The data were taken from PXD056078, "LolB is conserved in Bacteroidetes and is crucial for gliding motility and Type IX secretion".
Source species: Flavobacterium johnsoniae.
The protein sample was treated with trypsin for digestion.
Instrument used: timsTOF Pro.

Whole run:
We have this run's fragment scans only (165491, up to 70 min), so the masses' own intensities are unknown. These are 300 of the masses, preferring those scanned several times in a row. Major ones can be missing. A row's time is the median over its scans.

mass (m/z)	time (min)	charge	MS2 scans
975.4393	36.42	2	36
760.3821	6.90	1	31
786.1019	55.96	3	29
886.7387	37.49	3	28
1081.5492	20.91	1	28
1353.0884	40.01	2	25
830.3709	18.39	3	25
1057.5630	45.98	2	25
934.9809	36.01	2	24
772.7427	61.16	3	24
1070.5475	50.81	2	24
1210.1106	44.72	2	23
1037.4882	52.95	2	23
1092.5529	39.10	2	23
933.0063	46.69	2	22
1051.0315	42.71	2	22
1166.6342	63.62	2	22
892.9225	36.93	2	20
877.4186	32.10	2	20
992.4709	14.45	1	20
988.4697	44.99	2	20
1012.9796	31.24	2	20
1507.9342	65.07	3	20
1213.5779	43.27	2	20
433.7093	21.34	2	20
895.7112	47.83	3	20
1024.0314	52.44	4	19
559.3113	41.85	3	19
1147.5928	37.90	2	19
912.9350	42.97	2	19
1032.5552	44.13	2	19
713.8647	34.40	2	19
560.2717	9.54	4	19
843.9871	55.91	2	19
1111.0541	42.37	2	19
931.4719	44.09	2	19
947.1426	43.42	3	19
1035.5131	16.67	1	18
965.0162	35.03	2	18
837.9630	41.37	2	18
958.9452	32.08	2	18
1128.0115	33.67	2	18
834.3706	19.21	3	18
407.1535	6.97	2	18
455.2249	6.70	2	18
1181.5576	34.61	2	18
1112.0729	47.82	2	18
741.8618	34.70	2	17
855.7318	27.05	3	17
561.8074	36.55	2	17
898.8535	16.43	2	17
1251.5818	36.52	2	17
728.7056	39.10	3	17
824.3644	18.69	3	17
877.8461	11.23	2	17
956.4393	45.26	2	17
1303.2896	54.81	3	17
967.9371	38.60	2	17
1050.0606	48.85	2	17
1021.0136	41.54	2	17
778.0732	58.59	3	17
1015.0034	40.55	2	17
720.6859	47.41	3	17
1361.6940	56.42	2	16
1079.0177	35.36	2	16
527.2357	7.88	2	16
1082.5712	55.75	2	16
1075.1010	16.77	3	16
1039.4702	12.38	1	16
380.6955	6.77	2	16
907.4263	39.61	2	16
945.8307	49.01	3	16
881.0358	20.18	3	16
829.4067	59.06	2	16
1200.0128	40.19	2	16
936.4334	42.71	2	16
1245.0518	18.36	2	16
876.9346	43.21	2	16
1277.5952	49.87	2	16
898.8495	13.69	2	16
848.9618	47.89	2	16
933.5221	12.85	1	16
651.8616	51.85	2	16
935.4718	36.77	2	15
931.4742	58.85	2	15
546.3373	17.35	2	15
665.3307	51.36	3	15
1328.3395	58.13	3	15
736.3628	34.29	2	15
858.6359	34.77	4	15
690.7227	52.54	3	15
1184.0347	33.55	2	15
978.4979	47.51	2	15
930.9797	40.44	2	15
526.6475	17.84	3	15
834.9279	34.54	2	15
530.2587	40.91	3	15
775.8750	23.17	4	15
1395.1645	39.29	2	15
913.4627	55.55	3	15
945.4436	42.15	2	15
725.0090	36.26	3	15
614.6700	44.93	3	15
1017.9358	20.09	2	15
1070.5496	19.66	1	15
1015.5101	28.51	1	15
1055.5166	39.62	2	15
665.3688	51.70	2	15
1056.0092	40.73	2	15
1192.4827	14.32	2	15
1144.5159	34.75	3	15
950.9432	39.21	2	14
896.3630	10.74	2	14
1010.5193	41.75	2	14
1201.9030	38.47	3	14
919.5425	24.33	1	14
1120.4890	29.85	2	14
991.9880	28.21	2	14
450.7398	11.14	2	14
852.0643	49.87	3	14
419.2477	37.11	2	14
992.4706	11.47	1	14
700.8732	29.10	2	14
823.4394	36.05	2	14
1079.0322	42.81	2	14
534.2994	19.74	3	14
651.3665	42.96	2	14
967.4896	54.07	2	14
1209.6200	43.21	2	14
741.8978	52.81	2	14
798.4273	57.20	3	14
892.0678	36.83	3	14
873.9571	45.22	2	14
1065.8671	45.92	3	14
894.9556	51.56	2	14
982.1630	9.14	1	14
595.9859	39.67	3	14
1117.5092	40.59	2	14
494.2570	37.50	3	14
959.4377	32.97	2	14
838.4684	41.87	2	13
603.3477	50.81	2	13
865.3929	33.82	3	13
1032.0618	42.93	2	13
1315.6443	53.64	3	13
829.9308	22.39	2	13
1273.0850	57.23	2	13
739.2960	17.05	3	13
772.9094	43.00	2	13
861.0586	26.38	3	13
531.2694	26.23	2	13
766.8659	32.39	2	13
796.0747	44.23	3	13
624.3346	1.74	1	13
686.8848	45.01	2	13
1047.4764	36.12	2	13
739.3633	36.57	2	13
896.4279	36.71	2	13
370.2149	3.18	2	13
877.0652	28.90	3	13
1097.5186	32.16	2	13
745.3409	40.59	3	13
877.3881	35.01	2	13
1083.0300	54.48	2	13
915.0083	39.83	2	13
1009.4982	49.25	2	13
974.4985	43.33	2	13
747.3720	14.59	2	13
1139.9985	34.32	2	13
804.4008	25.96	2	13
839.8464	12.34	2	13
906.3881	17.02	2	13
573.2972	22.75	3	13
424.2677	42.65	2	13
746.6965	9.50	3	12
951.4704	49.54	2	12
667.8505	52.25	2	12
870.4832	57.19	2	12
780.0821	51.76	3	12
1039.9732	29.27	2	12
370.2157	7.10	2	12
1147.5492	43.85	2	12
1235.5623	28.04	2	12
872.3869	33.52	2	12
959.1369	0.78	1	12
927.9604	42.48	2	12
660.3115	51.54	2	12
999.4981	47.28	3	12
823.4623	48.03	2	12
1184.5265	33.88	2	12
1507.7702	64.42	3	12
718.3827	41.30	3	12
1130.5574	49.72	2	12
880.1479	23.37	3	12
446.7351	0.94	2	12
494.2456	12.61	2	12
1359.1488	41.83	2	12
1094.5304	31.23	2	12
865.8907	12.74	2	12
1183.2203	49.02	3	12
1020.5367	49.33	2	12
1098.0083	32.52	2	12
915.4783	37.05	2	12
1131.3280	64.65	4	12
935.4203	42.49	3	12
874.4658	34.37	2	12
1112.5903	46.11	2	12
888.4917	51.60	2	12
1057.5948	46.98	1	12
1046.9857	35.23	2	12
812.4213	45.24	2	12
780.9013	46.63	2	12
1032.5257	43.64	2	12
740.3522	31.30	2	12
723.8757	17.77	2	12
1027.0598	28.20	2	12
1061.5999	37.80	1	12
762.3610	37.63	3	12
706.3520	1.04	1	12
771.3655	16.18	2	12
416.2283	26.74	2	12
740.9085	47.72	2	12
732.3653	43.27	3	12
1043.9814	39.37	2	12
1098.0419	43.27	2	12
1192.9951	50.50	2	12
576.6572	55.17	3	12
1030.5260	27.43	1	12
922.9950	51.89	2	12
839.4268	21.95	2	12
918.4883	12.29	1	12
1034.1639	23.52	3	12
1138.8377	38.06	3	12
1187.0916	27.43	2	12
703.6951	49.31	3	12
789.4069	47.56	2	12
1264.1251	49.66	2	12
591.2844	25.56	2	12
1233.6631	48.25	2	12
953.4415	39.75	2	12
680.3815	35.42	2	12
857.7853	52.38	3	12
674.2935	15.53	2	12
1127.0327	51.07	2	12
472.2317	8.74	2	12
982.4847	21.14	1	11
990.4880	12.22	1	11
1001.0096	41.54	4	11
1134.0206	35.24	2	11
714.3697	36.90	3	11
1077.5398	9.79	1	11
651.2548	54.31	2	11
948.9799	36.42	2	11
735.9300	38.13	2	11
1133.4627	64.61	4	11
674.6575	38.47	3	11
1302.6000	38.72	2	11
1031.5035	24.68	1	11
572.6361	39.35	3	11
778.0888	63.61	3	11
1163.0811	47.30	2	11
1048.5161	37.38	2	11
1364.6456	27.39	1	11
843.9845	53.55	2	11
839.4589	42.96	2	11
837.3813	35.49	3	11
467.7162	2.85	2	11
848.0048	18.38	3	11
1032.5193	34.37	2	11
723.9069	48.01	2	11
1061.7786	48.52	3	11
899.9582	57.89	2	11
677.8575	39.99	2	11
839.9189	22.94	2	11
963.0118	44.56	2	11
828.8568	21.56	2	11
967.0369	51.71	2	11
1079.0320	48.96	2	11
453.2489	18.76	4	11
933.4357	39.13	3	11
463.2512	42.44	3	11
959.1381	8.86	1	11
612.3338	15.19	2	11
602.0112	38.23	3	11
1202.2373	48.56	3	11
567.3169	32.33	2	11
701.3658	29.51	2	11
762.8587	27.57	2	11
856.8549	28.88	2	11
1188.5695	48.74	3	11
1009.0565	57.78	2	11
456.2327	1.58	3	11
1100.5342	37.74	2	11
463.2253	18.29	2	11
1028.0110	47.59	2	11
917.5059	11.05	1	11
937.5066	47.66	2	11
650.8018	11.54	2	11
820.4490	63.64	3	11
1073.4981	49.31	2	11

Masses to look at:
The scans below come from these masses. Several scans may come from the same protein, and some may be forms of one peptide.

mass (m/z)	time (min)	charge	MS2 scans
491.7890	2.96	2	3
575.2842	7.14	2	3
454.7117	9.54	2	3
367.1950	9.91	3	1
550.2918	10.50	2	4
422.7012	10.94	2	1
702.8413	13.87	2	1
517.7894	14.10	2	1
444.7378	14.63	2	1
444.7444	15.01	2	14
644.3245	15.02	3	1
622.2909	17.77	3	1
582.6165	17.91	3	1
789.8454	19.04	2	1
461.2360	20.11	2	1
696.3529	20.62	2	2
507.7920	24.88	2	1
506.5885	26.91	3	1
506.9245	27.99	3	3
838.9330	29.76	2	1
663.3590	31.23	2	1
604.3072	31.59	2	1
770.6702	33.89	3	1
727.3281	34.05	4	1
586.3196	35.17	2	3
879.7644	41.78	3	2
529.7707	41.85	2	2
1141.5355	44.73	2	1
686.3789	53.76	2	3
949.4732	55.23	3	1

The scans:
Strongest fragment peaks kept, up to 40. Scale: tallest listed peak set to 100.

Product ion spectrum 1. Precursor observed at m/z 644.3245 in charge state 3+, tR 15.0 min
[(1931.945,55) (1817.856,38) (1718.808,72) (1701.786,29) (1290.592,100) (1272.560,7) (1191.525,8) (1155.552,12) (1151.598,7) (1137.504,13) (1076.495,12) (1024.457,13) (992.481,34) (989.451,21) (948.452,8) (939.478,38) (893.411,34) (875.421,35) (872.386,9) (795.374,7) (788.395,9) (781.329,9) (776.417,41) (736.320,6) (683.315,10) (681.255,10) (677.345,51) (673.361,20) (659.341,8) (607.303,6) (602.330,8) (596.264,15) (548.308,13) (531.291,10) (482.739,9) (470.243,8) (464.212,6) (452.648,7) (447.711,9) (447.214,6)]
Sequence: IVEDHNGQVYVESEKGK
Chance of being right: 99%
Protein: histidine kinase (Fjoh_3461, A5FE88)
Fragment ions: 447.214 -> b8(2+), 470.243 -> y8(2+), 548.308 -> y5, 659.341 -> y6-H2O, 677.345 -> y6, 683.315 -> b12-H2O(2+), 776.417 -> y7, 795.374 -> y14(2+), 893.411 -> b8, 939.478 -> y8, 992.481 -> b9, 1155.552 -> b10, 1701.786 -> y15-NH3, 1718.808 -> y15, 1817.856 -> y16

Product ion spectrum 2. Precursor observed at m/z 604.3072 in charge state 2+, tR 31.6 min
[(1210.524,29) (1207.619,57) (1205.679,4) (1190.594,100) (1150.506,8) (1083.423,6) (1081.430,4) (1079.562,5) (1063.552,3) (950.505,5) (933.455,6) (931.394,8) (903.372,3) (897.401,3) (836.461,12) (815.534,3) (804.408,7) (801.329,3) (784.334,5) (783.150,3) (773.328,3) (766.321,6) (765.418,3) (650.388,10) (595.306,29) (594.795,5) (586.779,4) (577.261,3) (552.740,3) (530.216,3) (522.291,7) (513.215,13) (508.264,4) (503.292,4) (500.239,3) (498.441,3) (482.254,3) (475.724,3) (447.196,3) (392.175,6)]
Sequence: QENWKDFIK
Chance of being right: 99%
Protein: prolyl oligopeptidase (Fjoh_1313, A5FKD2)
Fragment ions: 392.175 -> b6-H2O(2+), 522.291 -> y4, 595.306 -> prec-H2O(2+), 650.388 -> y5, 784.334 -> b6-NH3, 836.461 -> y6, 931.394 -> b7-NH3, 950.505 -> y7, 1079.562 -> y8

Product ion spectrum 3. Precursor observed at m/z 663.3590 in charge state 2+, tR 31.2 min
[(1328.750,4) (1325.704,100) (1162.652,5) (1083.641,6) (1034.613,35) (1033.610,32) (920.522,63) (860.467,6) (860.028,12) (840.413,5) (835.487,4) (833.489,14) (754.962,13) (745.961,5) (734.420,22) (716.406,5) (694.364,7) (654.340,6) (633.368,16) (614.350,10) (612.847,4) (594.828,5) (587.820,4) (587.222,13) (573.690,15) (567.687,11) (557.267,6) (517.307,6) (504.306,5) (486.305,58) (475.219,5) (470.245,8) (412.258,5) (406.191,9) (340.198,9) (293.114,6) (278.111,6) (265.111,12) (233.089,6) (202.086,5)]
Sequence: YELSVTFPNKK
Chance of being right: 99%
Protein: histidine kinase (Fjoh_3461, A5FE88)
Fragment ions: 293.114 -> b2, 340.198 -> internal PNK, 475.219 -> b4-H2O, 486.305 -> y4, 517.307 -> y9(2+), 633.368 -> y5, 716.406 -> y6-H2O, 734.420 -> y6, 833.489 -> y7, 840.413 -> b7, 920.522 -> y8, 1033.610 -> y9, 1034.613 -> y9 isotope, 1162.652 -> y10, 1325.704 -> prec

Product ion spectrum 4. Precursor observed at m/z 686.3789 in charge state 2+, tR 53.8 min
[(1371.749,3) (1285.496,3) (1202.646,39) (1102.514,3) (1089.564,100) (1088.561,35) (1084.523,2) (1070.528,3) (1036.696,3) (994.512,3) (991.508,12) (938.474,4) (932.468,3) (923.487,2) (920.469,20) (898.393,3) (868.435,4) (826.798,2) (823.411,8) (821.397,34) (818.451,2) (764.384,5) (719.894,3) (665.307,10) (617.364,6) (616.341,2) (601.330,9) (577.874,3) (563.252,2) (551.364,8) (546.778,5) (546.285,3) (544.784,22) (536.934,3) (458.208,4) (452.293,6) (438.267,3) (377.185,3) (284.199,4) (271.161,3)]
Sequence: VALPAVGVMDMLR
Chance of being right: 99%
Protein: prolyl oligopeptidase (Fjoh_1313, A5FKD2)
Fragment ions: 284.199 -> b3, 452.293 -> b5, 544.784 -> y10(2+), 551.364 -> b6, 601.330 -> y11(2+), 665.307 -> y5, 764.384 -> y6, 821.397 -> y7, 920.469 -> y8, 991.508 -> y9, 1070.528 -> y10-H2O, 1088.561 -> y10, 1371.749 -> prec

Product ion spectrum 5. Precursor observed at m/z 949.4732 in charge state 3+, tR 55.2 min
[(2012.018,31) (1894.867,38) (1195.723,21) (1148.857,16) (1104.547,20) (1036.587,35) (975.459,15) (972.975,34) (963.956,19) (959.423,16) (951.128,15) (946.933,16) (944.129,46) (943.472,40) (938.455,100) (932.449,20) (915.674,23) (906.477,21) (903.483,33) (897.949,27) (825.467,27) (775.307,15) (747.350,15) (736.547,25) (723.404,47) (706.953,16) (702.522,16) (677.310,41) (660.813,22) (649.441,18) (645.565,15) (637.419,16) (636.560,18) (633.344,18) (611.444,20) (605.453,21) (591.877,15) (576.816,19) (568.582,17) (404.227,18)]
Sequence: TPNSPIITIVDNFNTDNSIIENEGTK
Chance of being right: 60%
Protein: prolyl oligopeptidase (Fjoh_1313, A5FKD2), if the peptide is right
Fragment ions: 660.813 -> y12(2+), 677.310 -> y6, 723.404 -> b7, 903.483 -> y8, 943.472 -> prec-H2O(3+), 946.933 -> y17-NH3(2+), 1036.587 -> b10, 1104.547 -> y10

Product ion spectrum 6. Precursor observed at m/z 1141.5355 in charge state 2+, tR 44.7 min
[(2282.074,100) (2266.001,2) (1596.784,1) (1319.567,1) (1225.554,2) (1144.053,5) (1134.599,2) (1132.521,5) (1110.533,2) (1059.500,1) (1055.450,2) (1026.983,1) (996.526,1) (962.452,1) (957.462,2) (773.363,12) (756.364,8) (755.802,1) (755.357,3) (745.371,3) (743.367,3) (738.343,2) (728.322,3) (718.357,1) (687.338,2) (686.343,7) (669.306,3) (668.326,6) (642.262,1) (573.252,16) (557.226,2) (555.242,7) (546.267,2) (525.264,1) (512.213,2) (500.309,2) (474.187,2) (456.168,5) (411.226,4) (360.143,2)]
Sequence: ETENVLSPSTGGGYFFANYTK
Chance of being right: 99%
Protein: prolyl oligopeptidase (Fjoh_1313, A5FKD2)
Fragment ions: 360.143 -> b3, 411.226 -> y3, 456.168 -> b4-H2O, 474.187 -> b4, 525.264 -> y4, 555.242 -> b5-H2O, 573.252 -> b5, 668.326 -> b6-H2O, 669.306 -> b6-NH3, 686.343 -> b6, 743.367 -> y6, 755.357 -> y14(2+), 773.363 -> b7, 957.462 -> b9, 1110.533 -> y9, 1132.521 -> prec-H2O(2+), 2282.074 -> prec

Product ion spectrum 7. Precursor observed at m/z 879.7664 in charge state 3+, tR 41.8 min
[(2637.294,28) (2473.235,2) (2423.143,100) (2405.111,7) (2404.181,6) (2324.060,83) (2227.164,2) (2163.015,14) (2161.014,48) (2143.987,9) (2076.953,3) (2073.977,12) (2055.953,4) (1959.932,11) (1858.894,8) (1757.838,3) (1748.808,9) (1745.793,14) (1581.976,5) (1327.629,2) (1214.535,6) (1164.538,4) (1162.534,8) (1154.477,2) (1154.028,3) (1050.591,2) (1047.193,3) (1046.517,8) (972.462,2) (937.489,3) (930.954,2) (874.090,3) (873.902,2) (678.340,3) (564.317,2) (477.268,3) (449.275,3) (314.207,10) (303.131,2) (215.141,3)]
Sequence: TIVYSNTLSSEDYDIDGSLFNKR
Chance of being right: 90%
Protein: histidine kinase (Fjoh_3461, A5FE88)
Fragment ions: 215.141 -> b2, 303.131 -> internal SNT, 314.207 -> b3, 449.275 -> a4, 477.268 -> b4, 564.317 -> y4, 678.340 -> b6, 874.090 -> prec-NH3(3+), 1154.028 -> y20-NH3(2+), 1162.534 -> y20(2+), 1745.793 -> y15, 1858.894 -> y16, 1959.932 -> y17, 2055.953 -> b19-H2O, 2073.977 -> b19, 2143.987 -> y19-NH3, 2161.014 -> y19, 2324.060 -> y20, 2405.111 -> y21-H2O, 2423.143 -> y21

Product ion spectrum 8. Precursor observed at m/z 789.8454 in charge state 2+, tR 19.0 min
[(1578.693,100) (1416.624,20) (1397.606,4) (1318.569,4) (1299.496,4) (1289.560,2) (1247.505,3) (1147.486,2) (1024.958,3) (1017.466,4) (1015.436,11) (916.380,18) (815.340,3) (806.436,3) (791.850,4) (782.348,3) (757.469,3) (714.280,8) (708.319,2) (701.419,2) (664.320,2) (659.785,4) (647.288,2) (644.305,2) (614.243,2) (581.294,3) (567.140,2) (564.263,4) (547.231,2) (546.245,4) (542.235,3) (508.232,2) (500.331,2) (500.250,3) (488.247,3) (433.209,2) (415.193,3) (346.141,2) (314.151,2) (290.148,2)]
Sequence: YPATMVTTGDHDDR
Chance of being right: 99%
Protein: prolyl oligopeptidase (Fjoh_1313, A5FKD2)
Fragment ions: 290.148 -> y2, 314.151 -> b3-H2O, 415.193 -> b4-H2O, 433.209 -> b4, 508.232 -> y9(2+), 542.235 -> y4, 546.245 -> b5-H2O, 659.785 -> y12(2+), 708.319 -> y13(2+), 714.280 -> y6, 815.340 -> y7, 916.380 -> y8, 1015.436 -> y9, 1289.560 -> b12, 1318.569 -> y12, 1397.606 -> y13-H2O, 1578.693 -> prec

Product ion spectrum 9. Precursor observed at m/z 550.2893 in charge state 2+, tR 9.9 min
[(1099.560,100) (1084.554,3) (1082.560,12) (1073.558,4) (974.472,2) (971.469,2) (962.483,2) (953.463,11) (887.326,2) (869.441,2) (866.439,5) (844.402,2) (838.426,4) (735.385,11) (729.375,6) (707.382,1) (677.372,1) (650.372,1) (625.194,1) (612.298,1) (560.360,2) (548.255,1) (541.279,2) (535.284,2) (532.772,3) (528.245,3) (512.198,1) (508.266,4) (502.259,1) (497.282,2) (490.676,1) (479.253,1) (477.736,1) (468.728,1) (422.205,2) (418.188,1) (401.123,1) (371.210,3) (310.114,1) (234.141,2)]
Sequence: VRDHGLGMSK
Chance of being right: 99%
Protein: histidine kinase (Fjoh_3461, A5FE88)
Fragment ions: 234.141 -> y2, 310.114 -> internal DHG, 371.210 -> b3, 422.205 -> y4, 468.728 -> b9-NH3(2+), 508.266 -> b4, 535.284 -> y5, 541.279 -> prec-H2O(2+), 548.255 -> b5-NH3, 729.375 -> y7, 735.385 -> b7, 844.402 -> y8, 866.439 -> b8, 953.463 -> b9

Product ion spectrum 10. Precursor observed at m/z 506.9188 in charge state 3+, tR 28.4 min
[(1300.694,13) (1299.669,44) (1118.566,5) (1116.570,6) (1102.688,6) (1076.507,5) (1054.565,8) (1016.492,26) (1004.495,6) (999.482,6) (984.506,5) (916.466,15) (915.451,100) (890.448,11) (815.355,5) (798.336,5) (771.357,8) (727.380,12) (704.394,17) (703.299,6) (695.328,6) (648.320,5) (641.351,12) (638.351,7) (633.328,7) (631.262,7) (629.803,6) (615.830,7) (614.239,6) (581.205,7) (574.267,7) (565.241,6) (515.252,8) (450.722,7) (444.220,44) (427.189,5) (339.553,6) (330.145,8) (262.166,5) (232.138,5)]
Sequence: LFIHTDYNAPN[Deamidated]GR
Chance of being right: 90%
Protein: prolyl oligopeptidase (Fjoh_1313, A5FKD2)
Fragment ions: 232.138 -> y2, 330.145 -> y3-NH3, 427.189 -> y4-NH3, 444.220 -> y4, 515.252 -> y5, 629.803 -> y11(2+), 727.380 -> b6, 890.448 -> b7, 1004.495 -> b8

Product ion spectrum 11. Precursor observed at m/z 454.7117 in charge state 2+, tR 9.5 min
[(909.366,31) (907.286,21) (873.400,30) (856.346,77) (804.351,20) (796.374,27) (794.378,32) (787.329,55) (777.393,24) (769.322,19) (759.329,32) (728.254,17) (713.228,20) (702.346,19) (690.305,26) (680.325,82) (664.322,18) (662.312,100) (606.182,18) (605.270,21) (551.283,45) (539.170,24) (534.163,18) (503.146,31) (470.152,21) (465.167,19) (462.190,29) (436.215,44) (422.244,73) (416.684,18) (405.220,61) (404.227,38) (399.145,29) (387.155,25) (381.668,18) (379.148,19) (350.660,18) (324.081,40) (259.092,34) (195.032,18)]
Sequence: NNEEQFK
Chance of being right: 99%
Protein: histidine kinase (Fjoh_3461, A5FE88)
Fragment ions: 404.227 -> y3-H2O, 405.220 -> y3-NH3, 422.244 -> y3, 470.152 -> b4-NH3, 551.283 -> y4, 662.312 -> y5-H2O, 680.325 -> y5, 794.378 -> y6

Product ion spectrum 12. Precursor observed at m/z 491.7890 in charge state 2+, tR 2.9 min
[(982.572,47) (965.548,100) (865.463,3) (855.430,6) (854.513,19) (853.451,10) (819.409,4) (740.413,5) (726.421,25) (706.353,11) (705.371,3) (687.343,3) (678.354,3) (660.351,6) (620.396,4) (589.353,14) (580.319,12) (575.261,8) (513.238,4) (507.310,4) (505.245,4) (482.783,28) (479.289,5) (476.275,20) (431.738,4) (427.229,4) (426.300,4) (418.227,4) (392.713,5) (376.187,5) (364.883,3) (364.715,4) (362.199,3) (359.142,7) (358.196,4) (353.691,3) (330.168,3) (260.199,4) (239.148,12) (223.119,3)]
Sequence: QKHISEIK
Chance of being right: 99%
Protein: histidine kinase (Fjoh_3461, A5FE88)
Fragment ions: 239.148 -> b2-H2O, 260.199 -> y2, 330.168 -> internal ISE, 362.199 -> b6(2+), 476.275 -> y4, 482.783 -> prec-H2O(2+), 507.310 -> b4, 589.353 -> y5, 705.371 -> b6-H2O, 706.353 -> b6-NH3, 726.421 -> y6, 854.513 -> y7, 982.572 -> prec

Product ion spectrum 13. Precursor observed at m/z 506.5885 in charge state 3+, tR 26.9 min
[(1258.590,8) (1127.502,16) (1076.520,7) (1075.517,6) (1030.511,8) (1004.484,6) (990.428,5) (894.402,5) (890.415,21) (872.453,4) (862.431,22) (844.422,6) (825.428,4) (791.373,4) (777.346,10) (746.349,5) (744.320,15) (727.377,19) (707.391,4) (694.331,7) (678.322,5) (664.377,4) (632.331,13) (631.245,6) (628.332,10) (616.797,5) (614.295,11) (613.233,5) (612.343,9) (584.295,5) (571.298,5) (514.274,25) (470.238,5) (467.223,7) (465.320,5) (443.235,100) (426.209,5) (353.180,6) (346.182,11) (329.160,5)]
Compared with scan 10, this peptide measures about 0.99 Da lighter. Shared peaks include that scan's b6 and b8. Shifted by that mass: scan 10's y4 to 443.235, y5 to 514.274.
Sequence: LFIHTDYNAPNGR
Chance of being right: 90%
Protein: prolyl oligopeptidase (Fjoh_1313, A5FKD2)
Fragment ions: 329.160 -> y3-NH3, 346.182 -> y3, 426.209 -> y4-NH3, 443.235 -> y4, 467.223 -> internal IHTD, 514.274 -> y5, 612.343 -> b5, 694.331 -> y12-NH3(2+), 727.377 -> b6, 791.373 -> y7, 990.428 -> y9-NH3, 1004.484 -> b8, 1075.517 -> b9, 1076.520 -> b9 isotope, 1127.502 -> y10-NH3

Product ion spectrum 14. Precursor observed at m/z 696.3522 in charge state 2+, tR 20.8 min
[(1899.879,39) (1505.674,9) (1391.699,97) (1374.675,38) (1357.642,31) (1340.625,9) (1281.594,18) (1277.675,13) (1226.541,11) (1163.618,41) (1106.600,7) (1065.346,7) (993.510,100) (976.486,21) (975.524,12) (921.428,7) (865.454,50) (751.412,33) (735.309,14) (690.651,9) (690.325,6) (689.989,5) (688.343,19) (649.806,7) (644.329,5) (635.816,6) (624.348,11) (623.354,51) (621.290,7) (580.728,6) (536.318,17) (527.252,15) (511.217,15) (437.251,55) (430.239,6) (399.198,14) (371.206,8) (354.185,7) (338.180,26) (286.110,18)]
Sequence: NNGLQNQSVVYR
Chance of being right: 99%
Protein: prolyl oligopeptidase (Fjoh_1313, A5FKD2)
Fragment ions: 286.110 -> b3, 338.180 -> y2, 371.206 -> a4, 399.198 -> b4, 437.251 -> y3, 527.252 -> b5, 536.318 -> y4, 623.354 -> y5, 751.412 -> y6, 865.454 -> y7, 976.486 -> y8-NH3, 993.510 -> y8, 1106.600 -> y9, 1163.618 -> y10, 1277.675 -> y11, 1391.699 -> prec

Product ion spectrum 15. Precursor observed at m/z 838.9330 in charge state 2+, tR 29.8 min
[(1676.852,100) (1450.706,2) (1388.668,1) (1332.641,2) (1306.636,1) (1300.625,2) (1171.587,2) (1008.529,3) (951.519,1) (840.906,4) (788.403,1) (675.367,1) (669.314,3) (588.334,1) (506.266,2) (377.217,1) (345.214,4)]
Sequence: TKFEYGIYSSGVPTK
Chance of being right: 99%
Protein: histidine kinase (Fjoh_3461, A5FE88)
Fragment ions: 345.214 -> y3, 377.217 -> b3, 506.266 -> b4, 588.334 -> y6, 669.314 -> b5, 675.367 -> y7, 788.403 -> y14(2+), 951.519 -> y9, 1008.529 -> y10, 1171.587 -> y11, 1300.625 -> y12, 1332.641 -> b12, 1676.852 -> prec

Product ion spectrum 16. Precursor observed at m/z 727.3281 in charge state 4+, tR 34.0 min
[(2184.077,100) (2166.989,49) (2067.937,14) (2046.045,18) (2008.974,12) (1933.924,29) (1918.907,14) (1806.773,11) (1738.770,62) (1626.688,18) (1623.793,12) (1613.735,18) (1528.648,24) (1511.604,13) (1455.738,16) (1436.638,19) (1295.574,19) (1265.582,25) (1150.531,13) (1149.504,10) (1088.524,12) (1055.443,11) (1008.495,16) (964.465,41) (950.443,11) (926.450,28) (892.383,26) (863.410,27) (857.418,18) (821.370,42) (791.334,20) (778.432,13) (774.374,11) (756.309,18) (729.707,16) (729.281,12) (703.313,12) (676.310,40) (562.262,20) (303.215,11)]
Sequence: SDGFHYDKEATYNIPIYTDNEGNSR
Chance of being right: 90%
Protein: histidine kinase (Fjoh_3461, A5FE88)
Fragment ions: 562.262 -> y5, 676.310 -> y6, 756.309 -> b13-NH3(2+), 791.334 -> y7, 821.370 -> b14(2+), 892.383 -> y8, 1055.443 -> y9, 1150.531 -> y10-H2O, 1265.582 -> y11, 1528.648 -> b13, 1738.770 -> b15

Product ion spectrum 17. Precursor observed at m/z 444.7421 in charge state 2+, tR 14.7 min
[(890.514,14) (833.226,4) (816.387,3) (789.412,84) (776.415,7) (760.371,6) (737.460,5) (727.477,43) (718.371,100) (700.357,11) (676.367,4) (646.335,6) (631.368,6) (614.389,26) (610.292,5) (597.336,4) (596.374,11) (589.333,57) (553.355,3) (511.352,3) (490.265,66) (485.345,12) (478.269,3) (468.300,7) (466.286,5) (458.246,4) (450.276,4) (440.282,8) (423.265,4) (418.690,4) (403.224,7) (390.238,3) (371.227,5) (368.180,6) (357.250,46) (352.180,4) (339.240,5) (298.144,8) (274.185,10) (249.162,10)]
Sequence: VAEVSEVR
Chance of being right: 99%
Protein: Cytidylate kinase (cmk, A5FG91)
Fragment ions: 274.185 -> y2, 403.224 -> y3, 490.265 -> y4, 589.333 -> y5, 700.357 -> y6-H2O, 718.371 -> y6, 789.412 -> y7

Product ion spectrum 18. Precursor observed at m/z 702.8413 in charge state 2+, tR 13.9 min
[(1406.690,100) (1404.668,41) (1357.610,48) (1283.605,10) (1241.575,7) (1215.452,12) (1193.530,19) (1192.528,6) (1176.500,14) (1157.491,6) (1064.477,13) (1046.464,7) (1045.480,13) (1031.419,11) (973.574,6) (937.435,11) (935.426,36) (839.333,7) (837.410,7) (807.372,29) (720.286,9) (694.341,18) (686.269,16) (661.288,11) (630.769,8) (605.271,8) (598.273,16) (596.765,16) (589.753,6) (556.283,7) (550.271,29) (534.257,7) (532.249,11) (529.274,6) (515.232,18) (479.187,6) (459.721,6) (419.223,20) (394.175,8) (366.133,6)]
Sequence: LVEQQQEMGTNK
Chance of being right: 99%
Protein: Cytidylate kinase (cmk, A5FG91)
Fragment ions: 419.223 -> y4, 532.249 -> y9(2+), 550.271 -> y5, 596.765 -> y10(2+), 661.288 -> y6-H2O, 694.341 -> prec-NH3(2+), 807.372 -> y7, 837.410 -> b7-H2O, 935.426 -> y8, 1045.480 -> y9-H2O, 1046.464 -> y9-NH3, 1192.528 -> y10

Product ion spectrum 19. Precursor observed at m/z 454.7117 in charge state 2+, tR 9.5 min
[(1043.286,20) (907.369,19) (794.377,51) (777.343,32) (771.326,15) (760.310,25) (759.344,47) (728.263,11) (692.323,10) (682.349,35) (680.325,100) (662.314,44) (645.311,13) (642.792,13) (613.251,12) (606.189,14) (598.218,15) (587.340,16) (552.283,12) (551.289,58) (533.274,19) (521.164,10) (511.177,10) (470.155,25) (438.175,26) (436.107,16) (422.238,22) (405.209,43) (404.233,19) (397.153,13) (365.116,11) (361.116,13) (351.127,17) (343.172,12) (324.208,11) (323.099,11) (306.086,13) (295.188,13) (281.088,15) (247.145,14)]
Same precursor as scan 11 and at about the same time. Shared peaks include scan 11's y3, y4, y5 and y6.
Sequence: NNEEQFK
Chance of being right: 98%
Protein: histidine kinase (Fjoh_3461, A5FE88)
Fragment ions: 405.209 -> y3-NH3, 422.238 -> y3, 470.155 -> b4-NH3, 533.274 -> y4-H2O, 551.289 -> y4, 598.218 -> b5-NH3, 662.314 -> y5-H2O, 680.325 -> y5, 777.343 -> y6-NH3, 794.377 -> y6

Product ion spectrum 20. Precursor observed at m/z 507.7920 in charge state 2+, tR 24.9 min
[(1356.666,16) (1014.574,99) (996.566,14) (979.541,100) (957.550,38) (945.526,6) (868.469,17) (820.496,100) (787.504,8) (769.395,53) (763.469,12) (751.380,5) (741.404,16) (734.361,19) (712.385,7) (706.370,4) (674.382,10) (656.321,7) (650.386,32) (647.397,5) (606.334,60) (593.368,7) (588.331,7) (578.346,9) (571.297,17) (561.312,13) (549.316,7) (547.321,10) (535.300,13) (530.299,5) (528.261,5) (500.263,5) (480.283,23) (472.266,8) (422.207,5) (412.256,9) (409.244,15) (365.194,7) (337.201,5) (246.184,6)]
Sequence: GHGLGLAYVK
Chance of being right: 99%
Protein: histidine kinase (Fjoh_3461, A5FE88)
Fragment ions: 246.184 -> y2, 337.201 -> a4, 365.194 -> b4, 409.244 -> y3, 422.207 -> b5, 480.283 -> y4, 535.300 -> b6, 588.331 -> b7-H2O, 593.368 -> y5, 606.334 -> b7, 650.386 -> y6, 741.404 -> a8, 751.380 -> b8-H2O, 763.469 -> y7, 769.395 -> b8, 820.496 -> y8, 868.469 -> b9, 957.550 -> y9, 1014.574 -> prec

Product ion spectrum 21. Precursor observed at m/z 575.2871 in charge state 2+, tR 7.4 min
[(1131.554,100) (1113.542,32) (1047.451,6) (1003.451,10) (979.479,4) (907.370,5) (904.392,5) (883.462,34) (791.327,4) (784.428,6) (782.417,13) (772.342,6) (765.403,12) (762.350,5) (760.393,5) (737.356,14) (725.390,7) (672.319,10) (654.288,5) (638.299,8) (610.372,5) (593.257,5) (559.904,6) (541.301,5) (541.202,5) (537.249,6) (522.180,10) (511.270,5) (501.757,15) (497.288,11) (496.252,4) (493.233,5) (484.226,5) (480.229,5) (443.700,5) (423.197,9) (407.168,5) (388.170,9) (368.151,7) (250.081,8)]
Sequence: EHTGDLHNVK
Chance of being right: 99%
Protein: histidine kinase (Fjoh_3461, A5FE88)
Fragment ions: 368.151 -> b3, 407.168 -> b4-H2O, 423.197 -> internal GDLH, 443.700 -> b8-H2O(2+), 493.233 -> b9-H2O(2+), 497.288 -> y4, 501.757 -> y9-H2O(2+), 610.372 -> y5, 725.390 -> y6, 765.403 -> y7-NH3, 772.342 -> b7-H2O, 782.417 -> y7, 883.462 -> y8, 904.392 -> b8, 1003.451 -> b9

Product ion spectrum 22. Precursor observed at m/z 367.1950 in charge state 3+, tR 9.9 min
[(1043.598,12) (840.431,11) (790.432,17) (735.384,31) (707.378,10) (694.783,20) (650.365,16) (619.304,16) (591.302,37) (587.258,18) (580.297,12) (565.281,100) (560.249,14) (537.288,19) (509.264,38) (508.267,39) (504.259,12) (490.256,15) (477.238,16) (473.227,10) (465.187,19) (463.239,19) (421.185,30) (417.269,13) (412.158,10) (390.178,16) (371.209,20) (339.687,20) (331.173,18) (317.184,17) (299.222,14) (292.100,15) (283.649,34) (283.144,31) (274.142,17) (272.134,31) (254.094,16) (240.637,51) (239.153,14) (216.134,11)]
Same neutral mass as scan 9, at another charge and at about the same time. Shared peaks include scan 9's b3, b4 and b7.
Sequence: VRDHGLGMSK
Chance of being right: 95%
Protein: histidine kinase (Fjoh_3461, A5FE88)
Fragment ions: 216.134 -> y2-H2O, 239.153 -> b2-NH3, 274.142 -> b5-H2O(2+), 283.144 -> b5(2+), 331.173 -> b6-NH3(2+), 339.687 -> b6(2+), 371.209 -> b3, 477.238 -> b9(2+), 490.256 -> b4-H2O, 508.267 -> b4, 537.288 -> a5, 565.281 -> b5, 735.384 -> b7

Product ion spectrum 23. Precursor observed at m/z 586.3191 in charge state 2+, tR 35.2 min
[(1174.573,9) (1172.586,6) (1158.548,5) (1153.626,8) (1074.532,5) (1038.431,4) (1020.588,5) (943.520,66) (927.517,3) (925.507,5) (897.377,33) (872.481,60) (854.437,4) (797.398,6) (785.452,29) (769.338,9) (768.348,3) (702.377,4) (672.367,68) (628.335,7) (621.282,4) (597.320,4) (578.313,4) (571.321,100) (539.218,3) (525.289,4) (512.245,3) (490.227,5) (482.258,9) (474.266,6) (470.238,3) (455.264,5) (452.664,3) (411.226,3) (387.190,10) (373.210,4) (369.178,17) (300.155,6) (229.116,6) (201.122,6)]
Sequence: DIASLTPIEGR
Chance of being right: 99%
Protein: histidine kinase (Fjoh_3461, A5FE88)
Fragment ions: 201.122 -> a2, 229.116 -> b2, 300.155 -> b3, 369.178 -> b4-H2O, 373.210 -> internal ASLT, 387.190 -> b4, 474.266 -> y4, 482.258 -> b5-H2O, 571.321 -> y5, 672.367 -> y6, 785.452 -> y7, 872.481 -> y8, 925.507 -> y9-H2O, 943.520 -> y9

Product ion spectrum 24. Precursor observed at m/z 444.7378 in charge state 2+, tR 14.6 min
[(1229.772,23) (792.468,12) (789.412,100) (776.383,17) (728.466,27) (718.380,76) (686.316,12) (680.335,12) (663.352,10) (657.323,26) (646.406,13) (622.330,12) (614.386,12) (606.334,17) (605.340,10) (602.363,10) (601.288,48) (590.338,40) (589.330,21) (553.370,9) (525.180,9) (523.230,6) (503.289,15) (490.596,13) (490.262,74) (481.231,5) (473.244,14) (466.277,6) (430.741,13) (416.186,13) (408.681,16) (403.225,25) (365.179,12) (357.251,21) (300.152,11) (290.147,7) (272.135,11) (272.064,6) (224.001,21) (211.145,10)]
Same precursor as scan 17 and at about the same time. The peaks in common include that scan's y3, y4, y5, y6 and y7.
Sequence: VAEVSEVR
Chance of being right: 90%
Protein: Cytidylate kinase (cmk, A5FG91)
Fragment ions: 300.152 -> b3, 403.225 -> y3, 473.244 -> y4-NH3, 490.262 -> y4, 589.330 -> y5, 718.380 -> y6, 789.412 -> y7

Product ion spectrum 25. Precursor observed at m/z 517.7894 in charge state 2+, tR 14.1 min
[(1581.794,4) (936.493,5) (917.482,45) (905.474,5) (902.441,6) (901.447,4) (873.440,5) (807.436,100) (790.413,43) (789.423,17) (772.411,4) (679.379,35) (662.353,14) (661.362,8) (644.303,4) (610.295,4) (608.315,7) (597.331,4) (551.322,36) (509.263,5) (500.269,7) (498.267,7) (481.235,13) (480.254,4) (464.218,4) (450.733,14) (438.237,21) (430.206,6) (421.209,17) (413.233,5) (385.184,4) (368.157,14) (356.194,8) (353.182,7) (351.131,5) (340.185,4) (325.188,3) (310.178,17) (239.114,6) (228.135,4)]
Sequence: VQQQIQYK
Chance of being right: 99%
Protein: histidine kinase (Fjoh_3461, A5FE88)
Fragment ions: 228.135 -> b2, 310.178 -> y2, 356.194 -> b3, 385.184 -> internal QQQ, 421.209 -> y3-NH3, 438.237 -> y3, 498.267 -> internal QQQI, 551.322 -> y4, 597.331 -> b5, 662.353 -> y5-NH3, 679.379 -> y5, 790.413 -> y6-NH3, 807.436 -> y6

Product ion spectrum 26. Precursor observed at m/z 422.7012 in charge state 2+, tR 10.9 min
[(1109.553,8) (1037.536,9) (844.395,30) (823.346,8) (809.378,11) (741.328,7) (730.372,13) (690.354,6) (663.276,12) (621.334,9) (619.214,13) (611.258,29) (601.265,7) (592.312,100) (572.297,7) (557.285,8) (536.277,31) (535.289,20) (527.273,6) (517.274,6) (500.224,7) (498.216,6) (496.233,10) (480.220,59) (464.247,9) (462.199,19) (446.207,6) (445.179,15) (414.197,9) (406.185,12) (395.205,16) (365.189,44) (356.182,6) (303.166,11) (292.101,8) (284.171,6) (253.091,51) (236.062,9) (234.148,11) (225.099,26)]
Relative to scan 9, the neutral mass is about 255.18 Da lighter. Recurring here: scan 9's y2 and y5. Moved by the same mass: scan 9's b4 to 253.091 (b2 here), b7 to 480.220 (b5 here), b8 to 611.258 (b6 here).
Sequence: DHGLGMSK
Chance of being right: 90%
Protein: histidine kinase (Fjoh_3461, A5FE88)
Fragment ions: 225.099 -> a2, 234.148 -> y2, 253.091 -> b2, 292.101 -> b3-H2O, 356.182 -> y7-H2O(2+), 365.189 -> y3, 414.197 -> prec-NH3(2+), 480.220 -> b5, 517.274 -> y5-H2O, 535.289 -> y5, 592.312 -> y6, 611.258 -> b6, 844.395 -> prec

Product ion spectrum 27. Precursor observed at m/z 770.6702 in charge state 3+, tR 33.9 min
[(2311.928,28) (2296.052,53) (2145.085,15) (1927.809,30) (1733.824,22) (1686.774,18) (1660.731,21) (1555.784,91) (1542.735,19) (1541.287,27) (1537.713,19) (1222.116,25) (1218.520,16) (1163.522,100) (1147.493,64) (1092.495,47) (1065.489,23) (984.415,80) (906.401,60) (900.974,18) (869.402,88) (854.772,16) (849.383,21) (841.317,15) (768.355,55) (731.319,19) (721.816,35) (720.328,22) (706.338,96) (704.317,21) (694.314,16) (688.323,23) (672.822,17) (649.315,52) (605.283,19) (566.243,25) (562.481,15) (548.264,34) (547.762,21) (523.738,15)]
Sequence: YHTFTAGAGWAYDYGTAQDSK
Chance of being right: 99%
Protein: prolyl oligopeptidase (Fjoh_1313, A5FKD2)
Fragment ions: 548.264 -> y5, 649.315 -> y6, 688.323 -> y7-H2O, 706.338 -> y7, 731.319 -> y13(2+), 849.383 -> b8, 869.402 -> y8, 906.401 -> b9, 984.415 -> y9, 1092.495 -> b10, 1147.493 -> y10, 1163.522 -> b11, 1218.520 -> y11, 1660.731 -> y16

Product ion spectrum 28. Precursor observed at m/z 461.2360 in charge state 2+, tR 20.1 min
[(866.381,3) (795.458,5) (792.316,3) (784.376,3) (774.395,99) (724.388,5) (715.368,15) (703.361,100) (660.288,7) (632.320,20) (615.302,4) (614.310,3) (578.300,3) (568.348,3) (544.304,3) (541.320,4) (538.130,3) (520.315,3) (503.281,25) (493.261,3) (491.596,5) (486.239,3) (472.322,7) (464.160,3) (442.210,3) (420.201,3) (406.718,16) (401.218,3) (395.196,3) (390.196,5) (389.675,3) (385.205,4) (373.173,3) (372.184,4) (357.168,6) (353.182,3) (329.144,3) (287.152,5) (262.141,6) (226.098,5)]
Sequence: FAAELQDK
Chance of being right: 99%
Protein: prolyl oligopeptidase (Fjoh_1313, A5FKD2)
Fragment ions: 262.141 -> y2, 372.184 -> y3-H2O, 373.173 -> y3-NH3, 385.205 -> internal AAEL, 390.196 -> y3, 503.281 -> y4, 614.310 -> y5-H2O, 615.302 -> y5-NH3, 632.320 -> y5, 703.361 -> y6, 774.395 -> y7

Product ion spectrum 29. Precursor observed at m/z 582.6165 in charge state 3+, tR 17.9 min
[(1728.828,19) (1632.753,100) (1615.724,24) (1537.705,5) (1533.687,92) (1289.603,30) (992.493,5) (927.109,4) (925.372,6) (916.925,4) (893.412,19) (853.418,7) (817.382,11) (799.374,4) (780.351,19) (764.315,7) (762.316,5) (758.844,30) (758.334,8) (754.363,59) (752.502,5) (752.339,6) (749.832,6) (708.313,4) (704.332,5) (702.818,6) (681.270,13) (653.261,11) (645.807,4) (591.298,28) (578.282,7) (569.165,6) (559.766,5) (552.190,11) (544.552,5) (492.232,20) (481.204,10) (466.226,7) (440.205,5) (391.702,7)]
Against scan 1, the neutral mass is about 185.12 Da lighter. The peaks in common include that scan's b8 and b9. Moved by the same mass, divided by the ion's charge: scan 1's y6 to 492.232 (y4 here), y7 to 591.298 (y5 here), y8 to 754.363 (y6 here), y14(2+) to 702.818 (y12(2+) here), y15 to 1533.687 (y13 here).
Sequence: IVEDHNGQVYVESEK
Chance of being right: 99%
Protein: histidine kinase (Fjoh_3461, A5FE88)
Fragment ions: 481.204 -> internal VEDH, 492.232 -> y4, 578.282 -> b10(2+), 591.298 -> y5, 702.818 -> y12(2+), 754.363 -> y6, 758.334 -> y13-H2O(2+), 758.844 -> y13-NH3(2+), 853.418 -> y7, 893.412 -> b8, 992.493 -> b9, 1289.603 -> y11, 1533.687 -> y13, 1615.724 -> y14-NH3, 1632.753 -> y14

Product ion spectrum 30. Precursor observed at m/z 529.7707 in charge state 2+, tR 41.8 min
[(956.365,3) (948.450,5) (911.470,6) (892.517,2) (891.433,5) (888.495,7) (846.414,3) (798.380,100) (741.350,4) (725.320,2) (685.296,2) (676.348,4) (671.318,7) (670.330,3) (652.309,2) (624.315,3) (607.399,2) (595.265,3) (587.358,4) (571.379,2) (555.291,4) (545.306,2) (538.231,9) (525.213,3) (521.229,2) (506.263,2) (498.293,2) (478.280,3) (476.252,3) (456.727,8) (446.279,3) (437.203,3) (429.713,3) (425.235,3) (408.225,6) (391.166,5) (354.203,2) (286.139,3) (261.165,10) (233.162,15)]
Sequence: FIGADFFNK
Chance of being right: 99%
Protein: Cytidylate kinase (cmk, A5FG91)
Fragment ions: 233.162 -> a2, 408.225 -> y3, 555.291 -> y4, 652.309 -> y5-H2O, 670.330 -> y5, 741.350 -> y6, 798.380 -> b7, 911.470 -> y8

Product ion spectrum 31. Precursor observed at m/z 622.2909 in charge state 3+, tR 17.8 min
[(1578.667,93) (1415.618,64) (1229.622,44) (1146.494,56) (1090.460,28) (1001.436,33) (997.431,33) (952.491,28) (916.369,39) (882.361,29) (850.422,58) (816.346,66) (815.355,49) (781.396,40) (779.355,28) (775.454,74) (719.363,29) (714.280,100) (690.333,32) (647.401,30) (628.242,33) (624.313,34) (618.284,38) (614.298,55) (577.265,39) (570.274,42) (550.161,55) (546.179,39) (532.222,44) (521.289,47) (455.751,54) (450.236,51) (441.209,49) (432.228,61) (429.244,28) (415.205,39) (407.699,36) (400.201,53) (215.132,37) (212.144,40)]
Sequence: GTKYPATMVTTGDHDDR
Chance of being right: 90%
Protein: prolyl oligopeptidase (Fjoh_1313, A5FKD2)
Fragment ions: 432.228 -> b4-H2O, 450.236 -> b4, 714.280 -> y6, 719.363 -> b7, 779.355 -> b15-H2O(2+), 850.422 -> b8, 916.369 -> y8, 997.431 -> y9-H2O, 1146.494 -> y10, 1415.618 -> y13, 1578.667 -> y14

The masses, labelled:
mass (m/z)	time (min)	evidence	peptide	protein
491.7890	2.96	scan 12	QKHISEIK	histidine kinase (A5FE88)
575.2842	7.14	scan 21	EHTGDLHNVK	histidine kinase (A5FE88)
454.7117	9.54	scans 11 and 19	NNEEQFK	histidine kinase (A5FE88)
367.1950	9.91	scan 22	VRDHGLGMSK	histidine kinase (A5FE88)
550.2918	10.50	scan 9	VRDHGLGMSK	histidine kinase (A5FE88)
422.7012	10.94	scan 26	DHGLGMSK	histidine kinase (A5FE88)
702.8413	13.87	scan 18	LVEQQQEMGTNK	cmk
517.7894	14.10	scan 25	VQQQIQYK	histidine kinase (A5FE88)
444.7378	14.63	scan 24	VAEVSEVR	cmk
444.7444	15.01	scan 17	VAEVSEVR	cmk
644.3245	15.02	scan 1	IVEDHNGQVYVESEKGK	histidine kinase (A5FE88)
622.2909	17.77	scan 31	GTKYPATMVTTGDHDDR	prolyl oligopeptidase (A5FKD2)
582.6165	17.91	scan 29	IVEDHNGQVYVESEK	histidine kinase (A5FE88)
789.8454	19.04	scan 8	YPATMVTTGDHDDR	prolyl oligopeptidase (A5FKD2)
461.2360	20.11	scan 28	FAAELQDK	prolyl oligopeptidase (A5FKD2)
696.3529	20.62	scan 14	NNGLQNQSVVYR	prolyl oligopeptidase (A5FKD2)
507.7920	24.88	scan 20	GHGLGLAYVK	histidine kinase (A5FE88)
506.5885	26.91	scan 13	LFIHTDYNAPNGR	prolyl oligopeptidase (A5FKD2)
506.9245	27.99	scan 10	LFIHTDYNAPN[Deamidated]GR	prolyl oligopeptidase (A5FKD2)
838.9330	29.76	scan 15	TKFEYGIYSSGVPTK	histidine kinase (A5FE88)
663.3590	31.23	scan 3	YELSVTFPNKK	histidine kinase (A5FE88)
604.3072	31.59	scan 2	QENWKDFIK	prolyl oligopeptidase (A5FKD2)
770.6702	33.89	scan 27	YHTFTAGAGWAYDYGTAQDSK	prolyl oligopeptidase (A5FKD2)
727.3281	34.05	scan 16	SDGFHYDKEATYNIPIYTDNEGNSR	histidine kinase (A5FE88)
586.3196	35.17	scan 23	DIASLTPIEGR	histidine kinase (A5FE88)
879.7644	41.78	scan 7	TIVYSNTLSSEDYDIDGSLFNKR	histidine kinase (A5FE88)
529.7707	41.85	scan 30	FIGADFFNK	cmk
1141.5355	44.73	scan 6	ETENVLSPSTGGGYFFANYTK	prolyl oligopeptidase (A5FKD2)
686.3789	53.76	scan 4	VALPAVGVMDMLR	prolyl oligopeptidase (A5FKD2)
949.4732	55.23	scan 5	TPNSPIITIVDNFNTDNSIIENEGTK (uncertain)	prolyl oligopeptidase (A5FKD2), if the peptide is right

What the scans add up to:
- Scans 1, 3, 7, 9, 11, 12, 15, 16, 19, 20, 21, 22, 23, 25, 26 and 29: 14 peptides of histidine kinase (Fjoh_3461, A5FE88). These scans cover residues 34-40, 97-119, 170-188, 209-223, 226-261, 296-303, 457-466, 479-498 and 500-516 of its 528 residues.
- Scans 2, 4, 6, 8, 10, 13, 14, 27, 28 and 31: 9 peptides of prolyl oligopeptidase (Fjoh_1313, A5FKD2). These scans cover residues 106-117, 302-314, 325-354, 568-601, 619-635 and 644-651 of its 700 residues. Scan 5 may belong here too.
- Scans 17, 18, 24 and 30: 3 peptides of Cytidylate kinase (cmk, A5FG91). These scans cover residues 50-58, 106-113 and 116-127 of its 230 residues.